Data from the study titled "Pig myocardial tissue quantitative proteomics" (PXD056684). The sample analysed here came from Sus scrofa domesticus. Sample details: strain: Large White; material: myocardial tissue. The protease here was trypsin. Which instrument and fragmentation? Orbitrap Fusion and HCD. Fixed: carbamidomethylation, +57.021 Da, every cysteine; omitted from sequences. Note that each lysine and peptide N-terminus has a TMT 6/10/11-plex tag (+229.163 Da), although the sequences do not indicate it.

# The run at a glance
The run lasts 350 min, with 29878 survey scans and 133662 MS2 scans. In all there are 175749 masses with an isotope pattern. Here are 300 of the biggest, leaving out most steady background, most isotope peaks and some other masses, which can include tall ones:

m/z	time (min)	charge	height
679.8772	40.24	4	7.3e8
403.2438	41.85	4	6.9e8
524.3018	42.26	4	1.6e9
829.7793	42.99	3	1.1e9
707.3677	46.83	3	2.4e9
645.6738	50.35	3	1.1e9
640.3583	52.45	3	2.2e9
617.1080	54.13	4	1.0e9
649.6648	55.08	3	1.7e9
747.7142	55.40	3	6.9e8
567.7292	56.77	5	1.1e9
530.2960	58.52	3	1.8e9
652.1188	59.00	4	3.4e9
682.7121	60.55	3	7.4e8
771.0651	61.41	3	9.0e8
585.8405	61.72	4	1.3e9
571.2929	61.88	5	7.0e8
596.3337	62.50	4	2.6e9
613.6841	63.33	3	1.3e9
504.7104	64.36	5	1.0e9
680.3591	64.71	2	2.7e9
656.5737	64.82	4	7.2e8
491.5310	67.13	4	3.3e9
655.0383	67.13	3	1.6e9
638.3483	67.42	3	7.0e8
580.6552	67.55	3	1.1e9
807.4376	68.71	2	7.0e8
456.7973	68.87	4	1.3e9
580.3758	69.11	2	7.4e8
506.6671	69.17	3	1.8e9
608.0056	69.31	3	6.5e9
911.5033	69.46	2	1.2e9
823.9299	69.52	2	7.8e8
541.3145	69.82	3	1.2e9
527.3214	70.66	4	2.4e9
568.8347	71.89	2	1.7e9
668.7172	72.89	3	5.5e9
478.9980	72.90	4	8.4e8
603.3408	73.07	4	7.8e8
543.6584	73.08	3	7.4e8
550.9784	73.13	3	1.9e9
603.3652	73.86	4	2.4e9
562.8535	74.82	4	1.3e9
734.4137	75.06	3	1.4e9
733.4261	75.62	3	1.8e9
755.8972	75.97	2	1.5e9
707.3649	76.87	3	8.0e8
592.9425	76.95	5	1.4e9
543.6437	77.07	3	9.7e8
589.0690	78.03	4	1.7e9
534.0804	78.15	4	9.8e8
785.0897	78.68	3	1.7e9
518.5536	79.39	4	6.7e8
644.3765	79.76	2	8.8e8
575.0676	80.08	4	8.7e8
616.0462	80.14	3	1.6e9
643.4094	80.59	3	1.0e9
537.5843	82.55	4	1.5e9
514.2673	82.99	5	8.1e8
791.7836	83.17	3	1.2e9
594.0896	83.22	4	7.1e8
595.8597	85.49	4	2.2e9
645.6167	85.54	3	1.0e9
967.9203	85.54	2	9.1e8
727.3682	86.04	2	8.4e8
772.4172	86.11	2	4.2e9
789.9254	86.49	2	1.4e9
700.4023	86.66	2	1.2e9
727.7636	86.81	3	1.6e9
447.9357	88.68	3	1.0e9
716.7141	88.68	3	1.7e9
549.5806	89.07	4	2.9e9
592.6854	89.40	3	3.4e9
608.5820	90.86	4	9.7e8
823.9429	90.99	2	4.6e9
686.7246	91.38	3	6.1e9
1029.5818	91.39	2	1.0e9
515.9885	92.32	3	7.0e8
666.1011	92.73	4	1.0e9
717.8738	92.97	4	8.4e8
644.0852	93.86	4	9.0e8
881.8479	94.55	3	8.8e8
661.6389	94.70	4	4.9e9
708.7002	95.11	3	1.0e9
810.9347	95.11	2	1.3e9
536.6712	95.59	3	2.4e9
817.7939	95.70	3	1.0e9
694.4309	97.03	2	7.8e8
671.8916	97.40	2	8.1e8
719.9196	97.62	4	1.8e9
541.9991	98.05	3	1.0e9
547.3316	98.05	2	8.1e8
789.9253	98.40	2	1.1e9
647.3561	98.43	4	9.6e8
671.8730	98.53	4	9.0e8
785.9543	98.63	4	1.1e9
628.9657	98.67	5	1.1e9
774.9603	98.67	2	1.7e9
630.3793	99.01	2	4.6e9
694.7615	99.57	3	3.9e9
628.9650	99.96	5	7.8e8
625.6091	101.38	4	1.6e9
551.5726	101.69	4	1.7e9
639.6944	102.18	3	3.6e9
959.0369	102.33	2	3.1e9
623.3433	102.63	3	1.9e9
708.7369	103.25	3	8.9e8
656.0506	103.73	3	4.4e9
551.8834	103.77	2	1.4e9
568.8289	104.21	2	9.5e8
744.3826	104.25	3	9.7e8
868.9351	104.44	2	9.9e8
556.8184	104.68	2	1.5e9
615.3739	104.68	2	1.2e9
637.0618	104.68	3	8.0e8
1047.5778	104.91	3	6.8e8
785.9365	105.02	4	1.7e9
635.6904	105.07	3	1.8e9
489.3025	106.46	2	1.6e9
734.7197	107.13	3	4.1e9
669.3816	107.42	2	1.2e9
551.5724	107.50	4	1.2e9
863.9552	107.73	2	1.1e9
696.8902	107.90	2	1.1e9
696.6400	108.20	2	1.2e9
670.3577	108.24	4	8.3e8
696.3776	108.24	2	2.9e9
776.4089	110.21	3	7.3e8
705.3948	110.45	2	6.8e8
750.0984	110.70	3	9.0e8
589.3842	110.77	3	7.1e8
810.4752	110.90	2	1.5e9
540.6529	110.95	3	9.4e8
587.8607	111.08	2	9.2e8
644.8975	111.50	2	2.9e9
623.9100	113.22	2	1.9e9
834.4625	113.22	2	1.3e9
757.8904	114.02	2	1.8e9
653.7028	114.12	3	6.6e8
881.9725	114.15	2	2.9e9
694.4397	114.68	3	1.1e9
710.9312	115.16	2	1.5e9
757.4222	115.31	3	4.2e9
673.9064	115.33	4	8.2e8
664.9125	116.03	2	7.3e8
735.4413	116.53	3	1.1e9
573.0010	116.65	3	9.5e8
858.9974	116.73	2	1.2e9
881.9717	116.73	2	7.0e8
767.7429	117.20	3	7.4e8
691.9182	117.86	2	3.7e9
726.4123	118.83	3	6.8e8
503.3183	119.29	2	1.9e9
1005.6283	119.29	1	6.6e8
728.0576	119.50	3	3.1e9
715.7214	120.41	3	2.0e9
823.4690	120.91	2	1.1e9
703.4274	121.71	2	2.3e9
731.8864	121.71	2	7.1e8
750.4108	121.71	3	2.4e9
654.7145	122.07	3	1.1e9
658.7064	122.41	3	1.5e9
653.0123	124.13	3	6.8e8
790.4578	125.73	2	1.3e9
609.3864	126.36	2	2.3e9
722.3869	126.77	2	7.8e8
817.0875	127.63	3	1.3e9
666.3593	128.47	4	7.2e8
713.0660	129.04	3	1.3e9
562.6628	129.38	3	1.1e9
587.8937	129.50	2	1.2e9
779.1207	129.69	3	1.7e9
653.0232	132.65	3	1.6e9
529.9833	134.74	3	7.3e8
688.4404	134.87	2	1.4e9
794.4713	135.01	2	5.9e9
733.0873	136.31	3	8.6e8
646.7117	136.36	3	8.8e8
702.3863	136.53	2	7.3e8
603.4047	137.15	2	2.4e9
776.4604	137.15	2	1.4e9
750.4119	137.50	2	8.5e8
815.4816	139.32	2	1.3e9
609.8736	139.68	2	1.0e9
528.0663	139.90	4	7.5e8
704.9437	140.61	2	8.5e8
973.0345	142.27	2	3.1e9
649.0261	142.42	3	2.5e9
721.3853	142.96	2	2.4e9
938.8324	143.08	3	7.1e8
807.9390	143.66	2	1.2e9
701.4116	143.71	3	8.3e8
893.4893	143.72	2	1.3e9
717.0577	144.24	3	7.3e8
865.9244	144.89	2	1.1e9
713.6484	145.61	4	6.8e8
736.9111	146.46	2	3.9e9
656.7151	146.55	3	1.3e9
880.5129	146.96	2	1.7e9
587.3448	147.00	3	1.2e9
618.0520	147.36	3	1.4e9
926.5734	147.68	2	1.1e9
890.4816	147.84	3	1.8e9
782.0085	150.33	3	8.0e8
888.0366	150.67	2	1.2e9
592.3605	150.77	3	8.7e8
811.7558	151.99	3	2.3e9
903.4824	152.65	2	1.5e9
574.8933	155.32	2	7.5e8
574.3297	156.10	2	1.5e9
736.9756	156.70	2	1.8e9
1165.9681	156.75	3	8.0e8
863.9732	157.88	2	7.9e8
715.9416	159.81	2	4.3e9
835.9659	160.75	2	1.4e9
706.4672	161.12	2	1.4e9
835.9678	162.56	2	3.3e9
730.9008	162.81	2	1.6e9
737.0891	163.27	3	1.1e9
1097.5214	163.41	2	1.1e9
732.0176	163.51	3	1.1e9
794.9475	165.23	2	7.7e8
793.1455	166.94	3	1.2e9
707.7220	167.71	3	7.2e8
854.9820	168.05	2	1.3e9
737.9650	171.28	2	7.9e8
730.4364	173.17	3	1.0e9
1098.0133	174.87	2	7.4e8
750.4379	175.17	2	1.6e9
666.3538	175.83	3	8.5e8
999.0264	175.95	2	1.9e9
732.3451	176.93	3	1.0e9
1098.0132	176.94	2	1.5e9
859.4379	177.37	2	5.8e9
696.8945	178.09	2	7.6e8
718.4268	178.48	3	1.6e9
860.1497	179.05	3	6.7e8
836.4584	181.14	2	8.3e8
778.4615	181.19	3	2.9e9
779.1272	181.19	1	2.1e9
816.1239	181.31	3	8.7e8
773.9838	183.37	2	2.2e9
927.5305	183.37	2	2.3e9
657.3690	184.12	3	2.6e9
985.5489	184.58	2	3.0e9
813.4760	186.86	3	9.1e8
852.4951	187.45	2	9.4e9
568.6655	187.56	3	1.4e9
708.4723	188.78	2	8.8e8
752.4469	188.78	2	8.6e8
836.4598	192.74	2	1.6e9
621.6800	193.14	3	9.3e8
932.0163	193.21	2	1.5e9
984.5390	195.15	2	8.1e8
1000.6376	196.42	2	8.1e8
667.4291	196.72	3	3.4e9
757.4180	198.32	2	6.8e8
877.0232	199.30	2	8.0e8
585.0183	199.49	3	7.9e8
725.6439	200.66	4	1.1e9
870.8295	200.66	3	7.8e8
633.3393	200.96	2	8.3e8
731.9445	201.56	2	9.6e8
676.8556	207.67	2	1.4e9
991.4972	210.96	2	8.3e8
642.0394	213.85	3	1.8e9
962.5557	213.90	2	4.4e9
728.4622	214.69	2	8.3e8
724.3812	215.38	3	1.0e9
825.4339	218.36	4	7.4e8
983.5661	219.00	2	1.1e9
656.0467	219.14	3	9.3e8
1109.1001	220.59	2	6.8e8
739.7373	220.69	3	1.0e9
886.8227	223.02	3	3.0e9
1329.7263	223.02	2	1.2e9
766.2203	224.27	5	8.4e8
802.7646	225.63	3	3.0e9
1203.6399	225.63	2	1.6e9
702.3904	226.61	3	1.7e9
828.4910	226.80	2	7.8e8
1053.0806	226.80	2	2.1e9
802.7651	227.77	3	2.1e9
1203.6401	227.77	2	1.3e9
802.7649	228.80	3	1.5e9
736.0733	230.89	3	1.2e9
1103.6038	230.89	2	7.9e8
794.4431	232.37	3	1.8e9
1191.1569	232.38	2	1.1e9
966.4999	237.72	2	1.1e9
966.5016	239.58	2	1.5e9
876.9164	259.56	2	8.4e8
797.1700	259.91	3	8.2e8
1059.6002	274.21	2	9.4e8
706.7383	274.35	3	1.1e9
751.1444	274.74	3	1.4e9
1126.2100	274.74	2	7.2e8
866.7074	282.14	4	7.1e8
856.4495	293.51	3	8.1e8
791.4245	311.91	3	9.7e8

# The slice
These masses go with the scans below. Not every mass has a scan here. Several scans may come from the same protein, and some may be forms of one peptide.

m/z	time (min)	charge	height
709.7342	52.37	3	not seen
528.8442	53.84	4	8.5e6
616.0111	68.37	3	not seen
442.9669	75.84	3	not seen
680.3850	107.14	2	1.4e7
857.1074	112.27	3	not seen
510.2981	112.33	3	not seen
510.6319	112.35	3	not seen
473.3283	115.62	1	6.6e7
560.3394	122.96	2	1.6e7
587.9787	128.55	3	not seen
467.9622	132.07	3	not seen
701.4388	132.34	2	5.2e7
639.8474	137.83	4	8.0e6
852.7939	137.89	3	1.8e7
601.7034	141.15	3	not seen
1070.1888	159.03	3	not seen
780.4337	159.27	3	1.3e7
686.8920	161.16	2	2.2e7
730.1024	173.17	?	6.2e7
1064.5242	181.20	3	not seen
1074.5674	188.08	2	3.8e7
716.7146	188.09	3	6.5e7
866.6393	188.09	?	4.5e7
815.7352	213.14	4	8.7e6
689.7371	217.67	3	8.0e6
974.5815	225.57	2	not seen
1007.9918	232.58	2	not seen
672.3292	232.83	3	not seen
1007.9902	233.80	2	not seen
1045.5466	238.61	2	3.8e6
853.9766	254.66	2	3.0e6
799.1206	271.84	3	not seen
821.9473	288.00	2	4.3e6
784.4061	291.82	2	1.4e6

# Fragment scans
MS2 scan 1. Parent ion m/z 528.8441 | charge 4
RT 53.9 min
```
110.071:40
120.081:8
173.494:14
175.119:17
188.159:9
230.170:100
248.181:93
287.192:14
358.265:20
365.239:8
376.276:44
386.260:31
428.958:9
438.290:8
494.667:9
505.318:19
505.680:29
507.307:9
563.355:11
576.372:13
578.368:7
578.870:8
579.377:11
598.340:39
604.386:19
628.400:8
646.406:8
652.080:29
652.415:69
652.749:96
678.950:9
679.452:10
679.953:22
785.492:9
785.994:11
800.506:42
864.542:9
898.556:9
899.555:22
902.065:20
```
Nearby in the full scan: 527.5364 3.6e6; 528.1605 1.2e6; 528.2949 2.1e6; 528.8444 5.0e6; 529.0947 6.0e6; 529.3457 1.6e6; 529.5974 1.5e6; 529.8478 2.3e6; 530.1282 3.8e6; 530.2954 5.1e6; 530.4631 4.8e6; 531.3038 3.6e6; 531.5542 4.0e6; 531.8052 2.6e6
Candidate: GVPDKKPVVEK
Certainty: 0.99
Fragment ions:
230.170  intact tag
287.192  b1
358.265  a2
376.276  y1
386.260  b2
438.290  b6 3+
505.318  y2
505.680  y7 3+
576.372  y9 3+
598.340  b4
604.386  y3
800.506  y5

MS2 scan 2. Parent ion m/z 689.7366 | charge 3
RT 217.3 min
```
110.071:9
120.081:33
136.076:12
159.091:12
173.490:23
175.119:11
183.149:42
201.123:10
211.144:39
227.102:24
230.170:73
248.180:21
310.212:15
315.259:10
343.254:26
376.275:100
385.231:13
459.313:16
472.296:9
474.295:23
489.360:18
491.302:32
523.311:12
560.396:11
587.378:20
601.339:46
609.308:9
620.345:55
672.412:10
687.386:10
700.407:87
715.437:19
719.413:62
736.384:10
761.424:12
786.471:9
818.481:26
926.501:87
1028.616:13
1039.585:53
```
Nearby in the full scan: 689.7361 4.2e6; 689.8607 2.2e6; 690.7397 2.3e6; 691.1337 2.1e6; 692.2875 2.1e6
Candidate: IEEVPELPLVVEDK
Certainty: 0.99
Fragment ions:
183.149  int LP-CO
211.144  int LP
227.102  int PE
230.170  intact tag
310.212  int PLV
315.259  a1
343.254  b1
376.275  y1
472.296  b2
491.302  y2
601.339  b3
620.345  y3
672.412  a4
700.407  b4
719.413  y4
818.481  y5
926.501  b6
1028.616  y7
1039.585  b7

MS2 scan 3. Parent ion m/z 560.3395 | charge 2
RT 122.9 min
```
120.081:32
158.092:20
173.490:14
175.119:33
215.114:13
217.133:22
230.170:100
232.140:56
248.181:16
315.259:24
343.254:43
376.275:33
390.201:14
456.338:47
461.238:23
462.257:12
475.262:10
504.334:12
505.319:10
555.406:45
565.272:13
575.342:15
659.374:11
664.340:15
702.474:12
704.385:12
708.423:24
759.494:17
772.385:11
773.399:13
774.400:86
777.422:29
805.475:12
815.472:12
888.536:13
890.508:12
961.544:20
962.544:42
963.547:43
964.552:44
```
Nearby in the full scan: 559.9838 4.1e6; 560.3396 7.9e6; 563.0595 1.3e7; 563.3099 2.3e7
Candidate: LLVFGEGR
Certainty: 0.99
Fragment ions:
120.081  imm(F)
158.092  y1-NH3
175.119  y1
215.114  y2-NH3
230.170  intact tag
232.140  y2
315.259  a1
343.254  b1
456.338  b2
555.406  b3
565.272  y5
664.340  y6
702.474  b4
759.494  b5
777.422  y7
888.536  b6
Likely co-fragmented peptide: CAVVDVPFGGAK/3 at m/z 559.98, with y1 376.275, b2 461.238, y3 504.334, b4 659.374, y5 708.423, b5 774.400, y6 805.475

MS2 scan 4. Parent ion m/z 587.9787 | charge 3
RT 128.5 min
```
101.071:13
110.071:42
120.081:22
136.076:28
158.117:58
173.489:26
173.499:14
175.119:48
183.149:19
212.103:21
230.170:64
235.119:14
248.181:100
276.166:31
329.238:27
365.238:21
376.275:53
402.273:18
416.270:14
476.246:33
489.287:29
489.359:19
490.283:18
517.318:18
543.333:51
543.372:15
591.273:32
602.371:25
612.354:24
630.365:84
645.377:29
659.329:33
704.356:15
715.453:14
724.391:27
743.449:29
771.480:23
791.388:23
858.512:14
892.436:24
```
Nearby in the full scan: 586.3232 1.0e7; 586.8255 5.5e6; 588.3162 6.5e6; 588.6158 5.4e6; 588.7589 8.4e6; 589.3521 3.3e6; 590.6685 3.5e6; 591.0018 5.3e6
Candidate: VLTLDSMNPCVQR
Certainty: 0.90
Fragment ions:
101.071  imm(Q)
175.119  y1
230.170  intact tag
329.238  b1
543.372  b3
659.329  y5
771.480  b5
858.512  b6

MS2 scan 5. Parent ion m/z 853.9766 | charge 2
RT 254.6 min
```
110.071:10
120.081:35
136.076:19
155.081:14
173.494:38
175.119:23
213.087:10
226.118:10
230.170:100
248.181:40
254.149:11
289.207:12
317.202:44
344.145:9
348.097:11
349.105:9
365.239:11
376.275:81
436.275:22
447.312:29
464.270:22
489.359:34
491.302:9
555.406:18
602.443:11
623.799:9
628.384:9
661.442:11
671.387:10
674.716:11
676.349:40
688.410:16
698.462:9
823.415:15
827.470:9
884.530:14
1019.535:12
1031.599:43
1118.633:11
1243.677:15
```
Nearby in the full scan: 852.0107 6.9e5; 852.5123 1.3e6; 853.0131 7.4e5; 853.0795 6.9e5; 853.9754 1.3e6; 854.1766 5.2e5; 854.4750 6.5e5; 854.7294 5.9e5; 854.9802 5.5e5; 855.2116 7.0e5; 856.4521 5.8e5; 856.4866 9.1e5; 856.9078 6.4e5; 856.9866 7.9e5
Candidate: SFPDFPVPGVLFR
Certainty: 0.99
Fragment ions:
120.081  imm(F)
175.119  y1
230.170  intact tag
254.149  int VPG
289.207  a1
317.202  b1
436.275  a2
464.270  b2
671.387  y6-NH3
676.349  b4
688.410  y6
823.415  b5
884.530  y8
1019.535  b7
1031.599  y9
1243.677  y11

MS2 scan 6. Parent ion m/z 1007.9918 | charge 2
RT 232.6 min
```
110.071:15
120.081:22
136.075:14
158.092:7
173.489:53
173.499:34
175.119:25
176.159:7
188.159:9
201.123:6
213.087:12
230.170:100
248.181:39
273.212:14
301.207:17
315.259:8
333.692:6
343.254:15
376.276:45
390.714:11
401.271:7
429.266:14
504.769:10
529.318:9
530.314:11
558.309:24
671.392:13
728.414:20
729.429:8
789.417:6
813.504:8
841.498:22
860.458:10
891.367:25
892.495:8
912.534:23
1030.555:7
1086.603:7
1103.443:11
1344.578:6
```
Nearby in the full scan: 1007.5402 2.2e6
Candidate: AQELGLAPDMFFCMR
Certainty: 0.99
Fragment ions:
120.081  imm(F)
158.092  y1-NH3
175.119  y1
230.170  intact tag
273.212  a1
301.207  b1
401.271  a2
429.266  b2
530.314  a3
558.309  b3
671.392  b4
728.414  b5
813.504  a6
841.498  b6
891.367  y6
912.534  b7
1103.443  y8
1344.578  y11

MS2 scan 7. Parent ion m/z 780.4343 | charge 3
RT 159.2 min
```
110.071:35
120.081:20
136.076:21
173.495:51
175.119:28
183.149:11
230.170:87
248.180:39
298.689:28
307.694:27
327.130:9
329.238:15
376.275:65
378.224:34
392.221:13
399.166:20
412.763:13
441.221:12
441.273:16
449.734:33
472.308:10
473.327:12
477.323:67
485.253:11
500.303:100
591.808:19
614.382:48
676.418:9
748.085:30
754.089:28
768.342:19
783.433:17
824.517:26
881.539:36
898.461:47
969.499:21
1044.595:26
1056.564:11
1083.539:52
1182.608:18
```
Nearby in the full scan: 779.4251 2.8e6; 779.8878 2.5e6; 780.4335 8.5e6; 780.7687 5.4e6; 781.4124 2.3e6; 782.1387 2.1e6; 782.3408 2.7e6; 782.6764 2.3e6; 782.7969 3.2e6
Candidate: VGNPWDANVLYGPLHTK
Certainty: 0.99
Fragment ions:
110.071  imm(H)
136.076  imm(Y)
230.170  intact tag
298.689  y3-H2O 2+
307.694  y3 2+
329.238  b1
376.275  y1
399.166  int PWD
412.763  y5 2+
441.273  y6 2+
472.308  a3
477.323  y2
500.303  b3
614.382  y3
783.433  b5
824.517  y5
881.539  y6
898.461  b6
969.499  b7
1044.595  y7
1083.539  b8
1182.608  b9

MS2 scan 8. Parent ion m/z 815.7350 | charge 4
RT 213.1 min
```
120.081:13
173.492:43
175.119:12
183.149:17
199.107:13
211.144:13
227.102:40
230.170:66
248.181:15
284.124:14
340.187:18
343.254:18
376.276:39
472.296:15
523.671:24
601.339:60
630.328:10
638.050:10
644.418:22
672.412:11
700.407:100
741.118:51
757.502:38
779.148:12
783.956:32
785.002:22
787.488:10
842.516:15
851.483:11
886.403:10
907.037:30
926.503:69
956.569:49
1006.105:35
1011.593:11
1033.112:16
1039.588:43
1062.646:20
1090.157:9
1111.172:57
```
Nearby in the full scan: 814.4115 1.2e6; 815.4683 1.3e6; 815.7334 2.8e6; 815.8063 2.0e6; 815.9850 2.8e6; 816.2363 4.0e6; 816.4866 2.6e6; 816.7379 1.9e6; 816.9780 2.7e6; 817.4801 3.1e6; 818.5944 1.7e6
Compared with scan 2, the neutral mass is about 1192.72 Da heavier. Recurring here: that scan's b1, b2, b3, b4, b6, b7 and y1.
Candidate: IEEVPELPLVVEDKVESYKK
Certainty: 0.99
Fragment ions:
183.149  int LP-CO
199.107  int PE-CO
211.144  int LP
227.102  int PE
230.170  intact tag
340.187  int PEL
343.254  b1
376.276  y1
472.296  b2
523.671  y7 3+
601.339  b3
638.050  y10 3+
672.412  a4
700.407  b4
741.118  y13 3+
785.002  y7 2+
842.516  y8 2+
907.037  y9 2+
926.503  b6
956.569  y10 2+
1006.105  y11 2+
1011.593  a7
1039.588  b7
1062.646  y12 2+
1111.172  y13 2+

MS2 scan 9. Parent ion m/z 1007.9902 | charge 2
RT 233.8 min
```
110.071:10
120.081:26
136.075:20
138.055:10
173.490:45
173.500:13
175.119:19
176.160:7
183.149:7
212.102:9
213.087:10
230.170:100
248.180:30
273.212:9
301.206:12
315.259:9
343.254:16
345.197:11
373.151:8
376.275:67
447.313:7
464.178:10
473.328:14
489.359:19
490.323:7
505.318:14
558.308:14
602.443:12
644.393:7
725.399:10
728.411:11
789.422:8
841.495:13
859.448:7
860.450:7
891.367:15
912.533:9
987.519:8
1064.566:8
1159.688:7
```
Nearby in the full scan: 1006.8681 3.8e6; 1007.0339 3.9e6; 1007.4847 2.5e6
The same precursor as scan 6. Recurring here: scan 6's b1, b3, b5, b6, b7, y1 and y6.
Candidate: AQELGLAPDMFFCMR
Certainty: 0.99
Fragment ions:
120.081  imm(F)
175.119  y1
230.170  intact tag
273.212  a1
301.206  b1
558.308  b3
728.411  b5
841.495  b6
891.367  y6
912.533  b7

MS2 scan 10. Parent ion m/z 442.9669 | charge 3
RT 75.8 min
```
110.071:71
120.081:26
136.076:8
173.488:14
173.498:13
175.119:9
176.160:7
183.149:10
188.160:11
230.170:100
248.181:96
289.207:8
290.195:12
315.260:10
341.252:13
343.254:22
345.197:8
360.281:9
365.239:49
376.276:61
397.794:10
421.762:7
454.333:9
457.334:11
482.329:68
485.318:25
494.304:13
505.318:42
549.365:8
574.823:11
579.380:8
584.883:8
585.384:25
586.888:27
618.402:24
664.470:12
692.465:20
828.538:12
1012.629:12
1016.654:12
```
Candidate: LRPLLEK
Certainty: 0.99
Fragment ions:
230.170  intact tag
290.195  b3-NH3 2+
315.260  a1
343.254  b1
376.276  y1
482.329  b2-NH3
505.318  y2
579.380  b3-NH3
618.402  y3
692.465  b4-NH3
828.538  y5

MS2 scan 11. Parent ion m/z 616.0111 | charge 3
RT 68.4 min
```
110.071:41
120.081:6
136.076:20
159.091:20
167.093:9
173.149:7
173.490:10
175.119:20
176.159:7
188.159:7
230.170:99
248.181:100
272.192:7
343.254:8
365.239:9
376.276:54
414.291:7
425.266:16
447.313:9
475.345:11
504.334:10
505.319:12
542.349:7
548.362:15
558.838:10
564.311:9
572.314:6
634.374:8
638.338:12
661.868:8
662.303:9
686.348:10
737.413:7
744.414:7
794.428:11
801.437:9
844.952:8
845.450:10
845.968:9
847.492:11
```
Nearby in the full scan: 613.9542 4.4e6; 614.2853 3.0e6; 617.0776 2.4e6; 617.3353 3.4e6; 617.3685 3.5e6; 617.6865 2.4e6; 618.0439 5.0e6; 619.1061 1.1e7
Candidate: KFDYDEDVK
Certainty: 0.95
Fragment ions:
120.081  imm(F)
136.076  imm(Y)
230.170  intact tag
376.276  y1
425.266  b3 2+
475.345  y2
564.311  b5 2+
686.348  b7 2+

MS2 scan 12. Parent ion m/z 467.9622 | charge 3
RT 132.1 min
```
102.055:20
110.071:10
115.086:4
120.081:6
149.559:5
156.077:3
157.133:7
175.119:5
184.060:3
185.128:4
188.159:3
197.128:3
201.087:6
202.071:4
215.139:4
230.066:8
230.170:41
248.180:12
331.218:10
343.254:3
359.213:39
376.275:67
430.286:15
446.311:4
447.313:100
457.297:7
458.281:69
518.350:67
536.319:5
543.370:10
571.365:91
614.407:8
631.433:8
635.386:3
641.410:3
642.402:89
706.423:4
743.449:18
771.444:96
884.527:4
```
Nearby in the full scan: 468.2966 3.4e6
Candidate: EVLAELAAK
Certainty: 0.99
Fragment ions:
102.055  imm(E)
157.133  int LA-CO
185.128  int LA
201.087  int AE
230.170  intact tag
331.218  a1
359.213  b1
376.275  y1
430.286  a2
447.313  y2
458.281  b2
518.350  y3
543.370  a3
571.365  b3
614.407  y4-NH3
631.433  y4
642.402  b4
743.449  y5-NH3
771.444  b5
884.527  b6

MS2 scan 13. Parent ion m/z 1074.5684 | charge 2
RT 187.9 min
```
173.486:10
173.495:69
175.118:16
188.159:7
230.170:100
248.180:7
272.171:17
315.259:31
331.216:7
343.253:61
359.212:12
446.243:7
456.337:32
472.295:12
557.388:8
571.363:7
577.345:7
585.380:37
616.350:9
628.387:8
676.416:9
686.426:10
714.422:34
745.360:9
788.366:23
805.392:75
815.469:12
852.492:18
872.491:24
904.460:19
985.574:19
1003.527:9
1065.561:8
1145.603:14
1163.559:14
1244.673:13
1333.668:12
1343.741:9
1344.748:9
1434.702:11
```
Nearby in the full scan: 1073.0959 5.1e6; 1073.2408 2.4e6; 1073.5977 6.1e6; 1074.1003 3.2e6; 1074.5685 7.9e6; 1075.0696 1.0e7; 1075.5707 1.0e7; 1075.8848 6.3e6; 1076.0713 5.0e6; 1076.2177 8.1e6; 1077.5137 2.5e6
Candidate: LLEETGICVVPGSGFGQR
Certainty: 0.99
Fragment ions:
175.118  y1
230.170  intact tag
315.259  a1
343.253  b1
456.337  b2
557.388  a3
585.380  b3
686.426  a4
714.422  b4
788.366  y8-NH3
805.392  y8
815.469  b5
872.491  b6
904.460  y9
985.574  b7
1003.527  y10
1065.561  precursor-H2O 2+
1145.603  b8
1163.559  y11
1244.673  b9
1333.668  y13
1343.741  b10
1344.748  b10 iso1
1434.702  y14
Likely co-fragmented peptide: ELVGYYIESSVVGSGK/2 at m/z 1073.09, with b2 472.295, b3 571.363, y4 577.345, b4 628.387, y5 676.416

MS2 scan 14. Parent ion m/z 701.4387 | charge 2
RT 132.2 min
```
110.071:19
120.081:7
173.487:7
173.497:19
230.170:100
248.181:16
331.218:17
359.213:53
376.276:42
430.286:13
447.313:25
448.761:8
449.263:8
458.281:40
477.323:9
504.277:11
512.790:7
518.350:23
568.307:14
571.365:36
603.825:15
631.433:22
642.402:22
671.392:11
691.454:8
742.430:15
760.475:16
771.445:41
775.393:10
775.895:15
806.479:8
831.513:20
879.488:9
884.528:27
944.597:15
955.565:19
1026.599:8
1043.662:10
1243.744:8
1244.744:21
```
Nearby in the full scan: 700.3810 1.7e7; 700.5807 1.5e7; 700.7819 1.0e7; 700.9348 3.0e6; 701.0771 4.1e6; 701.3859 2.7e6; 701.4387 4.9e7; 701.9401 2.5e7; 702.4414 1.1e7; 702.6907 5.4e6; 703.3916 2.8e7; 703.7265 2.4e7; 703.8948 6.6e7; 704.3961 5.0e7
Same neutral mass as scan 12, in a different charge state and at about the same time. Recurring here: scan 12's b3, b4, b5, b6, y1, y2, y3 and y4.
Candidate: EVLAELAAK
Certainty: 0.99
Fragment ions:
230.170  intact tag
331.218  a1
359.213  b1
376.276  y1
430.286  a2
447.313  y2
458.281  b2
518.350  y3
571.365  b3
631.433  y4
642.402  b4
760.475  y5
771.445  b5
831.513  y6
884.528  b6
944.597  y7
955.565  b7
1026.599  b8
1043.662  y8

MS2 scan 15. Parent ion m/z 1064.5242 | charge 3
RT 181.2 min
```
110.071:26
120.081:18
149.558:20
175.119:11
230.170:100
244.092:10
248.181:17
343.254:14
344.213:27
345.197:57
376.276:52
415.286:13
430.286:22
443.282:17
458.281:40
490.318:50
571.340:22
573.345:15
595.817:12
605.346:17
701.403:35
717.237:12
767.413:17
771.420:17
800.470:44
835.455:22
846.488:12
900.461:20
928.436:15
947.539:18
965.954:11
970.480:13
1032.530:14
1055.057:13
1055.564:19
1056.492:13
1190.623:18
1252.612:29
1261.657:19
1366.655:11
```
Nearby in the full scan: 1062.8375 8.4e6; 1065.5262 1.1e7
Candidate: LTEQVFNEAPGIHCNPVQGAMYSFPR
Certainty: 0.90
Fragment ions:
110.071  imm(H)
120.081  imm(F)
175.119  y1
230.170  intact tag
343.254  b1
573.345  b3
701.403  b4
800.470  b5
928.436  y8
947.539  b6
965.954  y17 2+
970.480  b15 2+
1056.492  y9
1190.623  b8
1252.612  y11
1261.657  b9
1366.655  y12

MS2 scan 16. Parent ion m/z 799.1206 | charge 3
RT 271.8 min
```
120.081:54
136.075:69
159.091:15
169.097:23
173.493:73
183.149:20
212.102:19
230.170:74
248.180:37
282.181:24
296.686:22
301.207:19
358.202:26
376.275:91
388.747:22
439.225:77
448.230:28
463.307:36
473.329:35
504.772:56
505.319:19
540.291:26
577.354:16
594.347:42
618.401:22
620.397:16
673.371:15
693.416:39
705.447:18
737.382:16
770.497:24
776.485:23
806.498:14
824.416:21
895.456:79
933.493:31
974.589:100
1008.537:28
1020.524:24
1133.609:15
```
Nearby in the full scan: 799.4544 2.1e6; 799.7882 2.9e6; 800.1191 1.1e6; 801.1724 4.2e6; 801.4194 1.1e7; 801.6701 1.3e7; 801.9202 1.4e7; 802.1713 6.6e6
Candidate: YAICSALAASALPALVMSK
Certainty: 0.99
Fragment ions:
136.075  imm(Y)
230.170  intact tag
282.181  int ALP
376.275  y1
463.307  y2
577.354  b3
594.347  y3
693.416  y4
737.382  b4
806.498  y5
824.416  b5
895.456  b6
974.589  y7
1008.537  b7
Likely co-fragmented peptide: APPPIAYNPLLSPFFPQAAR/3 at m/z 799.45, with b5 705.447, b6 776.485, y8 933.493, y9 1020.524, y10 1133.609

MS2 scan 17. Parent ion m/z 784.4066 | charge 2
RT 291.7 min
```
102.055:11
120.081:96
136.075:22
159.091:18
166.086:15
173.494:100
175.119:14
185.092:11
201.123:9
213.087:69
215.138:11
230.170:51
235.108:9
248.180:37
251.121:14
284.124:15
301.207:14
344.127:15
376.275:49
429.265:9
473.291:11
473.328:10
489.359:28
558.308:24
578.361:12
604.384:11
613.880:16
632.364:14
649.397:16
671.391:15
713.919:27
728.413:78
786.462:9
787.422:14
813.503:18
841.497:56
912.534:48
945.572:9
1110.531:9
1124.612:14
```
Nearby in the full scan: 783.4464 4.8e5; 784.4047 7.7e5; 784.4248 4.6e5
Relative to scan 9, this peptide measures about 447.17 Da lighter. Shared peaks include scan 9's b1, b3, b5, b6 and b7.
Candidate: AQELGLAPDMFF
Certainty: 0.99
Fragment ions:
102.055  imm(E)
120.081  imm(F)
166.086  y1
230.170  intact tag
284.124  int APD
301.207  b1
344.127  int PDM
429.265  b2
558.308  b3
671.391  b4
728.413  b5
813.503  a6
841.497  b6
912.534  b7
1124.612  b9

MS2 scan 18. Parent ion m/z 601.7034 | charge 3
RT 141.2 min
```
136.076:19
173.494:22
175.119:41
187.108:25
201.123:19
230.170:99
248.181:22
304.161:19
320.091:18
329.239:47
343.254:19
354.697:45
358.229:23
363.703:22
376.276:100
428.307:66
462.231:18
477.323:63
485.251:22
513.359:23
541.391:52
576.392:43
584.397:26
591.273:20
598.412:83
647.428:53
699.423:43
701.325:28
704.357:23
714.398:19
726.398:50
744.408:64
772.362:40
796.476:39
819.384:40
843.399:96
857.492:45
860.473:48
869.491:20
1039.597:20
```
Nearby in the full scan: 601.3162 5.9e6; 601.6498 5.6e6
Candidate: GAPTTSLISVAVTK
Certainty: 0.99
Fragment ions:
230.170  intact tag
358.229  b2
376.276  y1
477.323  y2
576.392  y3
647.428  y4
726.398  b6-H2O
744.408  b6
857.492  b7
1039.597  b9-H2O
Likely co-fragmented peptide: VVIGM(ox)DVAASEFYR/3 at m/z 601.32, with y1 175.119, b2 428.307, y3 485.251, b3 541.391, b4 598.412, y5 701.325, y6 772.362, y7 843.399, b6 860.473

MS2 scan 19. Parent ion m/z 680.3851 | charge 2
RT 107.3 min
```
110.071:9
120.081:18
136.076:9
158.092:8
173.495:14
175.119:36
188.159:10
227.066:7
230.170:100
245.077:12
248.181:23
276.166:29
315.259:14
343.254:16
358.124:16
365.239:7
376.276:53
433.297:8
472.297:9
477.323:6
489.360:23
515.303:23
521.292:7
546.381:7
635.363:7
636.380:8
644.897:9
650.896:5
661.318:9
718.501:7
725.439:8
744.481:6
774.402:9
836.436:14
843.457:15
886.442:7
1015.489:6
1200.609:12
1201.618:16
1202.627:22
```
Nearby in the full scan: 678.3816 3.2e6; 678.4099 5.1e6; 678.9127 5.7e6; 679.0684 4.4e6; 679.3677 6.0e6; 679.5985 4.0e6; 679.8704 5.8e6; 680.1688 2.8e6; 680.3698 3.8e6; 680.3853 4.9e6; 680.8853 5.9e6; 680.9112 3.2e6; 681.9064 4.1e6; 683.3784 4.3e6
Candidate: AACELLGQLR
Certainty: 0.90
Fragment ions:
158.092  y1-NH3
175.119  y1
230.170  intact tag
661.318  b4
774.402  b5
Likely co-fragmented peptide: LEYSNFSIR/2 at m/z 679.37, with b2 472.297, b3 635.363, b5 836.436, y7 886.442, y8 1015.489

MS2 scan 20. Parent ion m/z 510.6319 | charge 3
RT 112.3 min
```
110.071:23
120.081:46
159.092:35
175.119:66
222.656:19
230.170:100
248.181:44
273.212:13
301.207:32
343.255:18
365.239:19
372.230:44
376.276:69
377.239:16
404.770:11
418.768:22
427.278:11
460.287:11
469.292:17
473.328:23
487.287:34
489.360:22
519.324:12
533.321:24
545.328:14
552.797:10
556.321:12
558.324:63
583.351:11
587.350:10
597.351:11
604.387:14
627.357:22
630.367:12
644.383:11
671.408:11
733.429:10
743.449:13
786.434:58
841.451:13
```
Candidate: AWALDVAELRR with an M+1 precursor
Certainty: 0.99
Fragment ions:
159.092  imm(W)
175.119  y1
222.656  y3 2+
230.170  intact tag
273.212  a1
301.207  b1
372.230  y6 2+
427.278  y3-NH3
487.287  b2
556.321  y4-NH3
558.324  b3
627.357  y5-NH3
644.383  y5
671.408  b4
743.449  y6
786.434  b5
841.451  y7-NH3

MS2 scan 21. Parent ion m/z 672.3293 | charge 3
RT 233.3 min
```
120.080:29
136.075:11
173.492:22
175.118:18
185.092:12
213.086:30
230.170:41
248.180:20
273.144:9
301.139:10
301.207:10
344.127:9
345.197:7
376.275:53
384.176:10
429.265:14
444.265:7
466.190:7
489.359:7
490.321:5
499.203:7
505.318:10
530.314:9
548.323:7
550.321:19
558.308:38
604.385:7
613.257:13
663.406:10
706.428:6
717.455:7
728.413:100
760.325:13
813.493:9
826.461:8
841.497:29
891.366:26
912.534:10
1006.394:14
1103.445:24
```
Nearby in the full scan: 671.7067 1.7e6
The same neutral mass as scan 9, at another charge. Recurring here: that scan's b1, b3, b5, b6, b7, y1 and y6.
Candidate: AQELGLAPDMFFCMR
Certainty: 0.99
Fragment ions:
120.080  imm(F)
175.118  y1
185.092  int PD-CO
213.086  int PD
230.170  intact tag
301.207  b1
344.127  int PDM
429.265  b2
466.190  y3
530.314  a3
558.308  b3
613.257  y4
728.413  b5
760.325  y5
841.497  b6
891.366  y6
912.534  b7
1006.394  y7
1103.445  y8

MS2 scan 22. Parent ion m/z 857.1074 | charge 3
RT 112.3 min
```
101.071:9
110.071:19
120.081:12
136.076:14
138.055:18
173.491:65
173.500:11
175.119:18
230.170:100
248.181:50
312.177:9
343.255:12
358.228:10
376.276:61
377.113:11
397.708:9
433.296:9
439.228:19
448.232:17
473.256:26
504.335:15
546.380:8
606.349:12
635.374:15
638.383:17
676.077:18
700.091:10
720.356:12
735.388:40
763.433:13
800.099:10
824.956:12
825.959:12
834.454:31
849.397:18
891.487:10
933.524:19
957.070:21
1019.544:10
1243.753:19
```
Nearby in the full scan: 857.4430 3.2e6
Candidate: GGYVEVVNM(ox)DAAVQQQMQK
Certainty: 0.99
Fragment ions:
101.071  imm(Q)
136.076  imm(Y)
230.170  intact tag
376.276  y1
377.113  int NM(ox)D
504.335  y2
606.349  b4
635.374  y3
735.388  b5
763.433  y4
834.454  b6
891.487  y5
933.524  b7
1019.544  y6

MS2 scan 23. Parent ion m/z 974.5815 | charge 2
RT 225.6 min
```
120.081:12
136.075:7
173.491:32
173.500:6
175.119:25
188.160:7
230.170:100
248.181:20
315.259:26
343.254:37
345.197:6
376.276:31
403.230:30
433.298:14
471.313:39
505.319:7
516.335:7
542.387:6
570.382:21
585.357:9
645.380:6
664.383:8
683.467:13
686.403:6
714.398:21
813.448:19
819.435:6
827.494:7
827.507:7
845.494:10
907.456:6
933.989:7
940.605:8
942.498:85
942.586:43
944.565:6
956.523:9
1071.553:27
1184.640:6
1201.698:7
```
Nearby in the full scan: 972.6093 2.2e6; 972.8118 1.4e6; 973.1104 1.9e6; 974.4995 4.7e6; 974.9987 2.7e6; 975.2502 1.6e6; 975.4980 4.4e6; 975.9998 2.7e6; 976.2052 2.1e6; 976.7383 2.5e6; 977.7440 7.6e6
Candidate: IQVLGSLVSLEM(ox)GK
Certainty: 0.99
Fragment ions:
230.170  intact tag
315.259  a1
343.254  b1
376.276  y1
433.298  y2
471.313  b2
516.335  y3-CH4SO
542.387  a3
570.382  b3
645.380  y4-CH4SO
683.467  b4
845.494  y6-CH4SO
940.605  b7
942.586  precursor-CH4SO 2+
944.565  y7-CH4SO
1201.698  y10-CH4SO
Likely co-fragmented peptide: LQNEIEDLM(ox)VDVER/2 at m/z 974.50, with y1 175.119, y3 403.230, b3 585.357, b4 714.398, b6 956.523, b7 1071.553, b8 1184.640

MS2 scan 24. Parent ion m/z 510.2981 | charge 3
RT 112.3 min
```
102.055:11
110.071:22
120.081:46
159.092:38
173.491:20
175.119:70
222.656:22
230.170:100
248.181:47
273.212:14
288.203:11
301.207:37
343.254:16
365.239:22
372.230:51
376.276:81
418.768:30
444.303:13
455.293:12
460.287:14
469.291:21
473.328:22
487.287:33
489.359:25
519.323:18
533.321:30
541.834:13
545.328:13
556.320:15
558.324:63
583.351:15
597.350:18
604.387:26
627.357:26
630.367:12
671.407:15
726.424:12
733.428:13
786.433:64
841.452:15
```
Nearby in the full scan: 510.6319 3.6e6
Candidate: AWALDVAELRR
Certainty: 0.99
Fragment ions:
102.055  imm(E)
159.092  imm(W)
175.119  y1
222.656  y3 2+
230.170  intact tag
273.212  a1
301.207  b1
372.230  y6 2+
444.303  y3
487.287  b2
556.320  y4-NH3
558.324  b3
627.357  y5-NH3
671.407  b4
726.424  y6-NH3
786.433  b5
841.452  y7-NH3

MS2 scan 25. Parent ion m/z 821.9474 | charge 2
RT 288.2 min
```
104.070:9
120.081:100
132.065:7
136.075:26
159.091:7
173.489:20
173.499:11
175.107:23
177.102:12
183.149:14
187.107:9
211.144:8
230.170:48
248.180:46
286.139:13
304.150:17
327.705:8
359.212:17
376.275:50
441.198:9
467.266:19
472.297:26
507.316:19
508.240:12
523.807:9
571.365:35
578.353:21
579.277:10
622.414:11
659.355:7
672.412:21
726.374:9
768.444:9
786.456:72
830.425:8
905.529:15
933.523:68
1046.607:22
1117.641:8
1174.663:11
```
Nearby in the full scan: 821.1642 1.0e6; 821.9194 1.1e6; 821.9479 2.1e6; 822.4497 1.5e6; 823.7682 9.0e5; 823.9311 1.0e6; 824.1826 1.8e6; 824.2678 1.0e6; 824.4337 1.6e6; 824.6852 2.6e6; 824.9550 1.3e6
Candidate: no peptide assigned

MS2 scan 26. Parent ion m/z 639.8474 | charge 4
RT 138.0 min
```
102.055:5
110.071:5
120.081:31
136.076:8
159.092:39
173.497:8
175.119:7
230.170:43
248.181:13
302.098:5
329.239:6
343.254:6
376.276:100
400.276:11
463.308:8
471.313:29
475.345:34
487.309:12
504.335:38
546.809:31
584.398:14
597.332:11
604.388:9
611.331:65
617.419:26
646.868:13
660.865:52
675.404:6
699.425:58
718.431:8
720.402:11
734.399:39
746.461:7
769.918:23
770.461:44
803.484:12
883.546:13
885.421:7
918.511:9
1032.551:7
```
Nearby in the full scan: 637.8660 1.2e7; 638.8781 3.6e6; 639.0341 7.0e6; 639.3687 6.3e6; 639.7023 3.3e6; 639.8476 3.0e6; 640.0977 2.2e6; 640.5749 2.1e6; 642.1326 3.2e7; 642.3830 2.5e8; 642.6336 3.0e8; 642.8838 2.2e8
Candidate: FKNEDEVFAWNNEVK
Certainty: 0.99
Fragment ions:
102.055  imm(E)
120.081  imm(F)
159.092  imm(W)
230.170  intact tag
376.276  y1
475.345  y2
546.809  b5 2+
604.388  y3
611.331  b6 2+
660.865  b7 2+
718.431  y4
734.399  b8 2+
769.918  b9 2+

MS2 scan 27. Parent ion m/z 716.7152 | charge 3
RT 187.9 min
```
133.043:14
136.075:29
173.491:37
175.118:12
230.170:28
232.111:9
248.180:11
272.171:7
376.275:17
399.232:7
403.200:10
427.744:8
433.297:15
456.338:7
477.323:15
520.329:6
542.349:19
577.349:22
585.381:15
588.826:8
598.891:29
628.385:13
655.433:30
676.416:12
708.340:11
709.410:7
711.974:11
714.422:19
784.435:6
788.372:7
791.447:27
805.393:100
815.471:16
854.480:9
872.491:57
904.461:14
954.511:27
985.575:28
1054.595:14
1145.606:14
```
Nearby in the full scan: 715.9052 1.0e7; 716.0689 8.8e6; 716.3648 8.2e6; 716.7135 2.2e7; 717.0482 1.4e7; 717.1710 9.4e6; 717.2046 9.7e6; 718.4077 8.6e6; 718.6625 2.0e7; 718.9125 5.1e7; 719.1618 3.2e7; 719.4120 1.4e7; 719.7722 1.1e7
Same neutral mass as scan 13, at another charge and at about the same time. The peaks in common include that scan's b4, b5, b6, b7, b8, y1, y8 and y9.
Candidate: LLEETGICVVPGSGFGQR
Certainty: 0.99
Fragment ions:
133.043  imm(C(cam))
175.118  y1
230.170  intact tag
403.200  y8 2+
456.338  b2
585.381  b3
708.340  y7
714.422  b4
788.372  y8-NH3
805.393  y8
815.471  b5
854.480  b6-H2O
872.491  b6
904.461  y9
985.575  b7
1145.606  b8
Likely co-fragmented peptide: ELVGYYIESSVVGSGK/3 at m/z 715.73, with y1 376.275, y2 433.297, y3 520.329, y4 577.349, b4 628.385, y5 676.416, b5 791.447, b6 954.511

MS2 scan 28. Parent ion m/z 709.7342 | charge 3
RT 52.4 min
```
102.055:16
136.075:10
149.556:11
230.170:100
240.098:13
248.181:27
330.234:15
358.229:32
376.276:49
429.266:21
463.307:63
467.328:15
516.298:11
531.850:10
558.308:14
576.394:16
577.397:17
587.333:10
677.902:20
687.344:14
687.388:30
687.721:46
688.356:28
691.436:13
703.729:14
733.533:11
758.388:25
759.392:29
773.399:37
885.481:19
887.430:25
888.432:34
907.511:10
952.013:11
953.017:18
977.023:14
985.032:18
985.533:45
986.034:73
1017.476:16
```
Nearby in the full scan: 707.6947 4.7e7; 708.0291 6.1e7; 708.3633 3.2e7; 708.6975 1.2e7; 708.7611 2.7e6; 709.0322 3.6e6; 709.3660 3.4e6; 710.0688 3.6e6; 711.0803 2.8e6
Candidate: QASAADYEETVKK
Certainty: 0.99
Fragment ions:
102.055  imm(E)
136.075  imm(Y)
230.170  intact tag
330.234  a1
358.229  b1
376.276  y1
429.266  b2
467.328  y4 2+
516.298  b3
531.850  y5 2+
587.333  b4
677.902  y7 2+
703.729  precursor-H2O 3+
733.533  y2
773.399  b6
885.481  y12 2+

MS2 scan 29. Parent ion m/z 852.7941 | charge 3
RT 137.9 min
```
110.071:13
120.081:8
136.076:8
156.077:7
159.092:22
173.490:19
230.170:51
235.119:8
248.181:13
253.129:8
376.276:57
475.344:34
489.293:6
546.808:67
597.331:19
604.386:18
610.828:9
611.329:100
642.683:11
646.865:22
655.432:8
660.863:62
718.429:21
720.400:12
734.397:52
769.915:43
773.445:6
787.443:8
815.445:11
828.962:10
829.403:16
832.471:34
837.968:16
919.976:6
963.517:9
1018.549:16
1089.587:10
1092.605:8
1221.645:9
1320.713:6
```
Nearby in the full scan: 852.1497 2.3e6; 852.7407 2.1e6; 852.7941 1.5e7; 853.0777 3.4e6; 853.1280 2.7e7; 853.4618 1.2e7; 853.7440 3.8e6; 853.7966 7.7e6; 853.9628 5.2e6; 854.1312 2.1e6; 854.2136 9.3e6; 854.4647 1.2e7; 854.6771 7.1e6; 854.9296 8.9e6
The same neutral mass as scan 26, at another charge and at about the same time. Recurring here: scan 26's b6 2+, b7 2+, b8 2+, b9 2+, y1, y2, y3 and y4.
Candidate: FKNEDEVFAWNNEVK
Certainty: 0.99
Fragment ions:
120.081  imm(F)
159.092  imm(W)
230.170  intact tag
376.276  y1
475.344  y2
489.293  b4 2+
546.808  b5 2+
604.386  y3
611.329  b6 2+
660.863  b7 2+
718.429  y4
734.397  b8 2+
769.915  b9 2+
815.445  y5-NH3
832.471  y5
919.976  b11 2+
1018.549  y6
1089.587  y7
1092.605  b5
1221.645  b6
1320.713  b7

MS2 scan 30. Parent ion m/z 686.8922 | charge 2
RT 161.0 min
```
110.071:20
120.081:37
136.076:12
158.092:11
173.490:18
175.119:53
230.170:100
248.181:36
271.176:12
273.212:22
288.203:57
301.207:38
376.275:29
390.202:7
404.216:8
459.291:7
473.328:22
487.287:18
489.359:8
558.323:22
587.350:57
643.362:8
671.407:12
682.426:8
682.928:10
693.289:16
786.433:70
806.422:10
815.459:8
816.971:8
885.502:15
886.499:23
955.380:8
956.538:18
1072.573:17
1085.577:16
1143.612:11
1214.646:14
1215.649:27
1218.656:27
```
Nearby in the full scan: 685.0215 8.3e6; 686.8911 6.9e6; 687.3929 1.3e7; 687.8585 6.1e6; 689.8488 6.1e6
Compared with scan 24, this peptide measures about 156.10 Da lighter. The peaks in common include that scan's b1, b2, b3, b4, b5 and y1. Shifted by that mass: that scan's y3 to 288.203 (y2 here).
Candidate: AWALDVAELR
Certainty: 0.99
Fragment ions:
158.092  y1-NH3
175.119  y1
230.170  intact tag
271.176  y2-NH3
273.212  a1
288.203  y2
301.207  b1
459.291  a2
487.287  b2
558.323  b3
587.350  y5
671.407  b4
786.433  b5
815.459  y7
885.502  b6
886.499  y8
956.538  b7
1072.573  y9
1085.577  b8

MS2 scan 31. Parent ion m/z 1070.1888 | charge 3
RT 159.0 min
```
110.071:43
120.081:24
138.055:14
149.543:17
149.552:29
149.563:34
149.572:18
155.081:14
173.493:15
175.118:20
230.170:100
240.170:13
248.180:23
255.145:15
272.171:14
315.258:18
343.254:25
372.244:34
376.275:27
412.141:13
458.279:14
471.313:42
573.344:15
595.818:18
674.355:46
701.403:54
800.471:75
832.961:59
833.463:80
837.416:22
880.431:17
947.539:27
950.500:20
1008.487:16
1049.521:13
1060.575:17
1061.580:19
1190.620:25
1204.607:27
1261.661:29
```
Candidate: LTEQVFNEAP(ox)GIHCNPVQGAMYSFPR with an M+1 precursor
Certainty: 0.60
Close rivals: LTEQVFNEAPGIHCNPVQGAM(ox)YSFPR with an M+1 precursor, 0.25
The peaks do not settle the modification site.
Fragment ions (best match):
110.071  imm(H)
120.081  imm(F)
175.118  y1
230.170  intact tag
255.145  y2-NH3
272.171  y2
315.258  a1
343.254  b1
412.141  int HCN
573.344  b3
701.403  b4
800.471  b5
947.539  b6
1061.580  b7
1190.620  b8
1261.661  b9

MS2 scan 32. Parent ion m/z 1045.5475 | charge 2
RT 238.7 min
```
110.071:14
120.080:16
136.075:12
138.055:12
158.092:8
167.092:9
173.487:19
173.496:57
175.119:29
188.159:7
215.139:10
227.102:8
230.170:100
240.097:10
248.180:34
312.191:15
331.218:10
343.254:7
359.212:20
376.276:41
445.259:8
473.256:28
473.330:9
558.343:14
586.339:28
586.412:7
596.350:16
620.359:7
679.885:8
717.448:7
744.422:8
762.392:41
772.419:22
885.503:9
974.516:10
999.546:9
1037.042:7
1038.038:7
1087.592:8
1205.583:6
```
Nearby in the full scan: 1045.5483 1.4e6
Candidate: ENLWLNLTDGSILCGR
Certainty: 0.99
Fragment ions:
158.092  y1-NH3
175.119  y1
230.170  intact tag
331.218  a1
359.212  b1
445.259  a2
473.256  b2
558.343  a3
586.339  b3
744.422  a4
762.392  y7
772.419  b4
885.503  b5
999.546  b6
1037.042  precursor-NH3 2+
1205.583  y11

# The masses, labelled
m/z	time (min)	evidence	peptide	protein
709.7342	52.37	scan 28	QASAADYEETVKK	Alpha-aminoadipic semialdehyde dehydrogenase (A0A481AQ46)
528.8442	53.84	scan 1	GVPDKKPVVEK	RPL4
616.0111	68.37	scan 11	KFDYDEDVK	USP5
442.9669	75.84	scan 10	LRPLLEK	PPP1R16A
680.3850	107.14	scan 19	AACELLGQLR	APRT
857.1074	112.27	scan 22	GGYVEVVNM(ox)DAAVQQQMQK	PPP1R16A
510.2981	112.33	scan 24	AWALDVAELRR	PPP1R16A
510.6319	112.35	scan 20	AWALDVAELRR with an M+1 precursor	PPP1R16A
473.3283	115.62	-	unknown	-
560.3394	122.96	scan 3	LLVFGEGR	PPP1R16A
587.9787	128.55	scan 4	VLTLDSMNPCVQR	PPP1R16A
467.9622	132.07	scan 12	EVLAELAAK	PPP1R16A
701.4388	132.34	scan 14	EVLAELAAK	PPP1R16A
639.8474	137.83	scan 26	FKNEDEVFAWNNEVK	Alpha-aminoadipic semialdehyde dehydrogenase (A0A481AQ46)
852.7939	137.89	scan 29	FKNEDEVFAWNNEVK	Alpha-aminoadipic semialdehyde dehydrogenase (A0A481AQ46)
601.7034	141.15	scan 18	GAPTTSLISVAVTK	Alpha-aminoadipic semialdehyde dehydrogenase (A0A481AQ46)
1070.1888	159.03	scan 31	LTEQVFNEAP(ox)GIHCNPVQGAMYSFPR with an M+1 precursor (site uncertain)	PPP1R16A
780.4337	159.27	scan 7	VGNPWDANVLYGPLHTK	Alpha-aminoadipic semialdehyde dehydrogenase (A0A481AQ46)
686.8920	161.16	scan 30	AWALDVAELR	PPP1R16A
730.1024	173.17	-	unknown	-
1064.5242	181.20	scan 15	LTEQVFNEAPGIHCNPVQGAMYSFPR	PPP1R16A
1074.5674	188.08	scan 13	LLEETGICVVPGSGFGQR	PPP1R16A
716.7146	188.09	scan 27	LLEETGICVVPGSGFGQR	PPP1R16A
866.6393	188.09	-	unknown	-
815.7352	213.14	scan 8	IEEVPELPLVVEDKVESYKK	RPL4
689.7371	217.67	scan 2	IEEVPELPLVVEDK	RPL4
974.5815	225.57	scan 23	IQVLGSLVSLEM(ox)GK	Alpha-aminoadipic semialdehyde dehydrogenase (A0A481AQ46)
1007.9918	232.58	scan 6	AQELGLAPDMFFCMR	PPP1R16A
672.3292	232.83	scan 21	AQELGLAPDMFFCMR	PPP1R16A
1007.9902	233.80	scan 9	AQELGLAPDMFFCMR	PPP1R16A
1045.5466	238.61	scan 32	ENLWLNLTDGSILCGR	USP5
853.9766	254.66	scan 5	SFPDFPVPGVLFR	APRT
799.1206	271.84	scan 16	YAICSALAASALPALVMSK	RPL4
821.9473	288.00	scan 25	unknown	-
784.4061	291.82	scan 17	AQELGLAPDMFF	PPP1R16A

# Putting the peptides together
- Scans 1, 2, 8 and 16: 4 peptides of Large ribosomal subunit protein uL4 (RPL4, A0A0B8RT95). These scans cover residues 122-140, 144-163 and 366-376 of its 427 residues.
- Scans 3, 4, 6, 9, 10, 12, 13, 14, 15, 17, 20, 21, 22, 24, 27, 30 and 31: 11 peptides of Alanine aminotransferase 1 (PPP1R16A, A0A287BMB4). These scans cover residues 581-593, 731-738, 774-784, 885-903, 942-950, 953-978, 989-1021 and 1038-1044 of its 1057 residues.
- Scans 5 and 19: 2 peptides of adenine phosphoribosyltransferase (APRT, A0A8D0UKX3). These scans cover residues 15-27 and 202-211 of its 244 residues.
- Scans 7, 18, 23, 26, 28 and 29: 5 peptides of Alpha-aminoadipic semialdehyde dehydrogenase (A0A481AQ46). These scans cover residues 100-112, 143-156, 237-250, 377-393 and 456-470 of its 557 residues.
- Scans 11 and 32: 2 peptides of Ubiquitin carboxyl-terminal hydrolase 5 (USP5, A0A8D0WW96). These scans cover residues 113-121 and 206-221 of its 864 residues.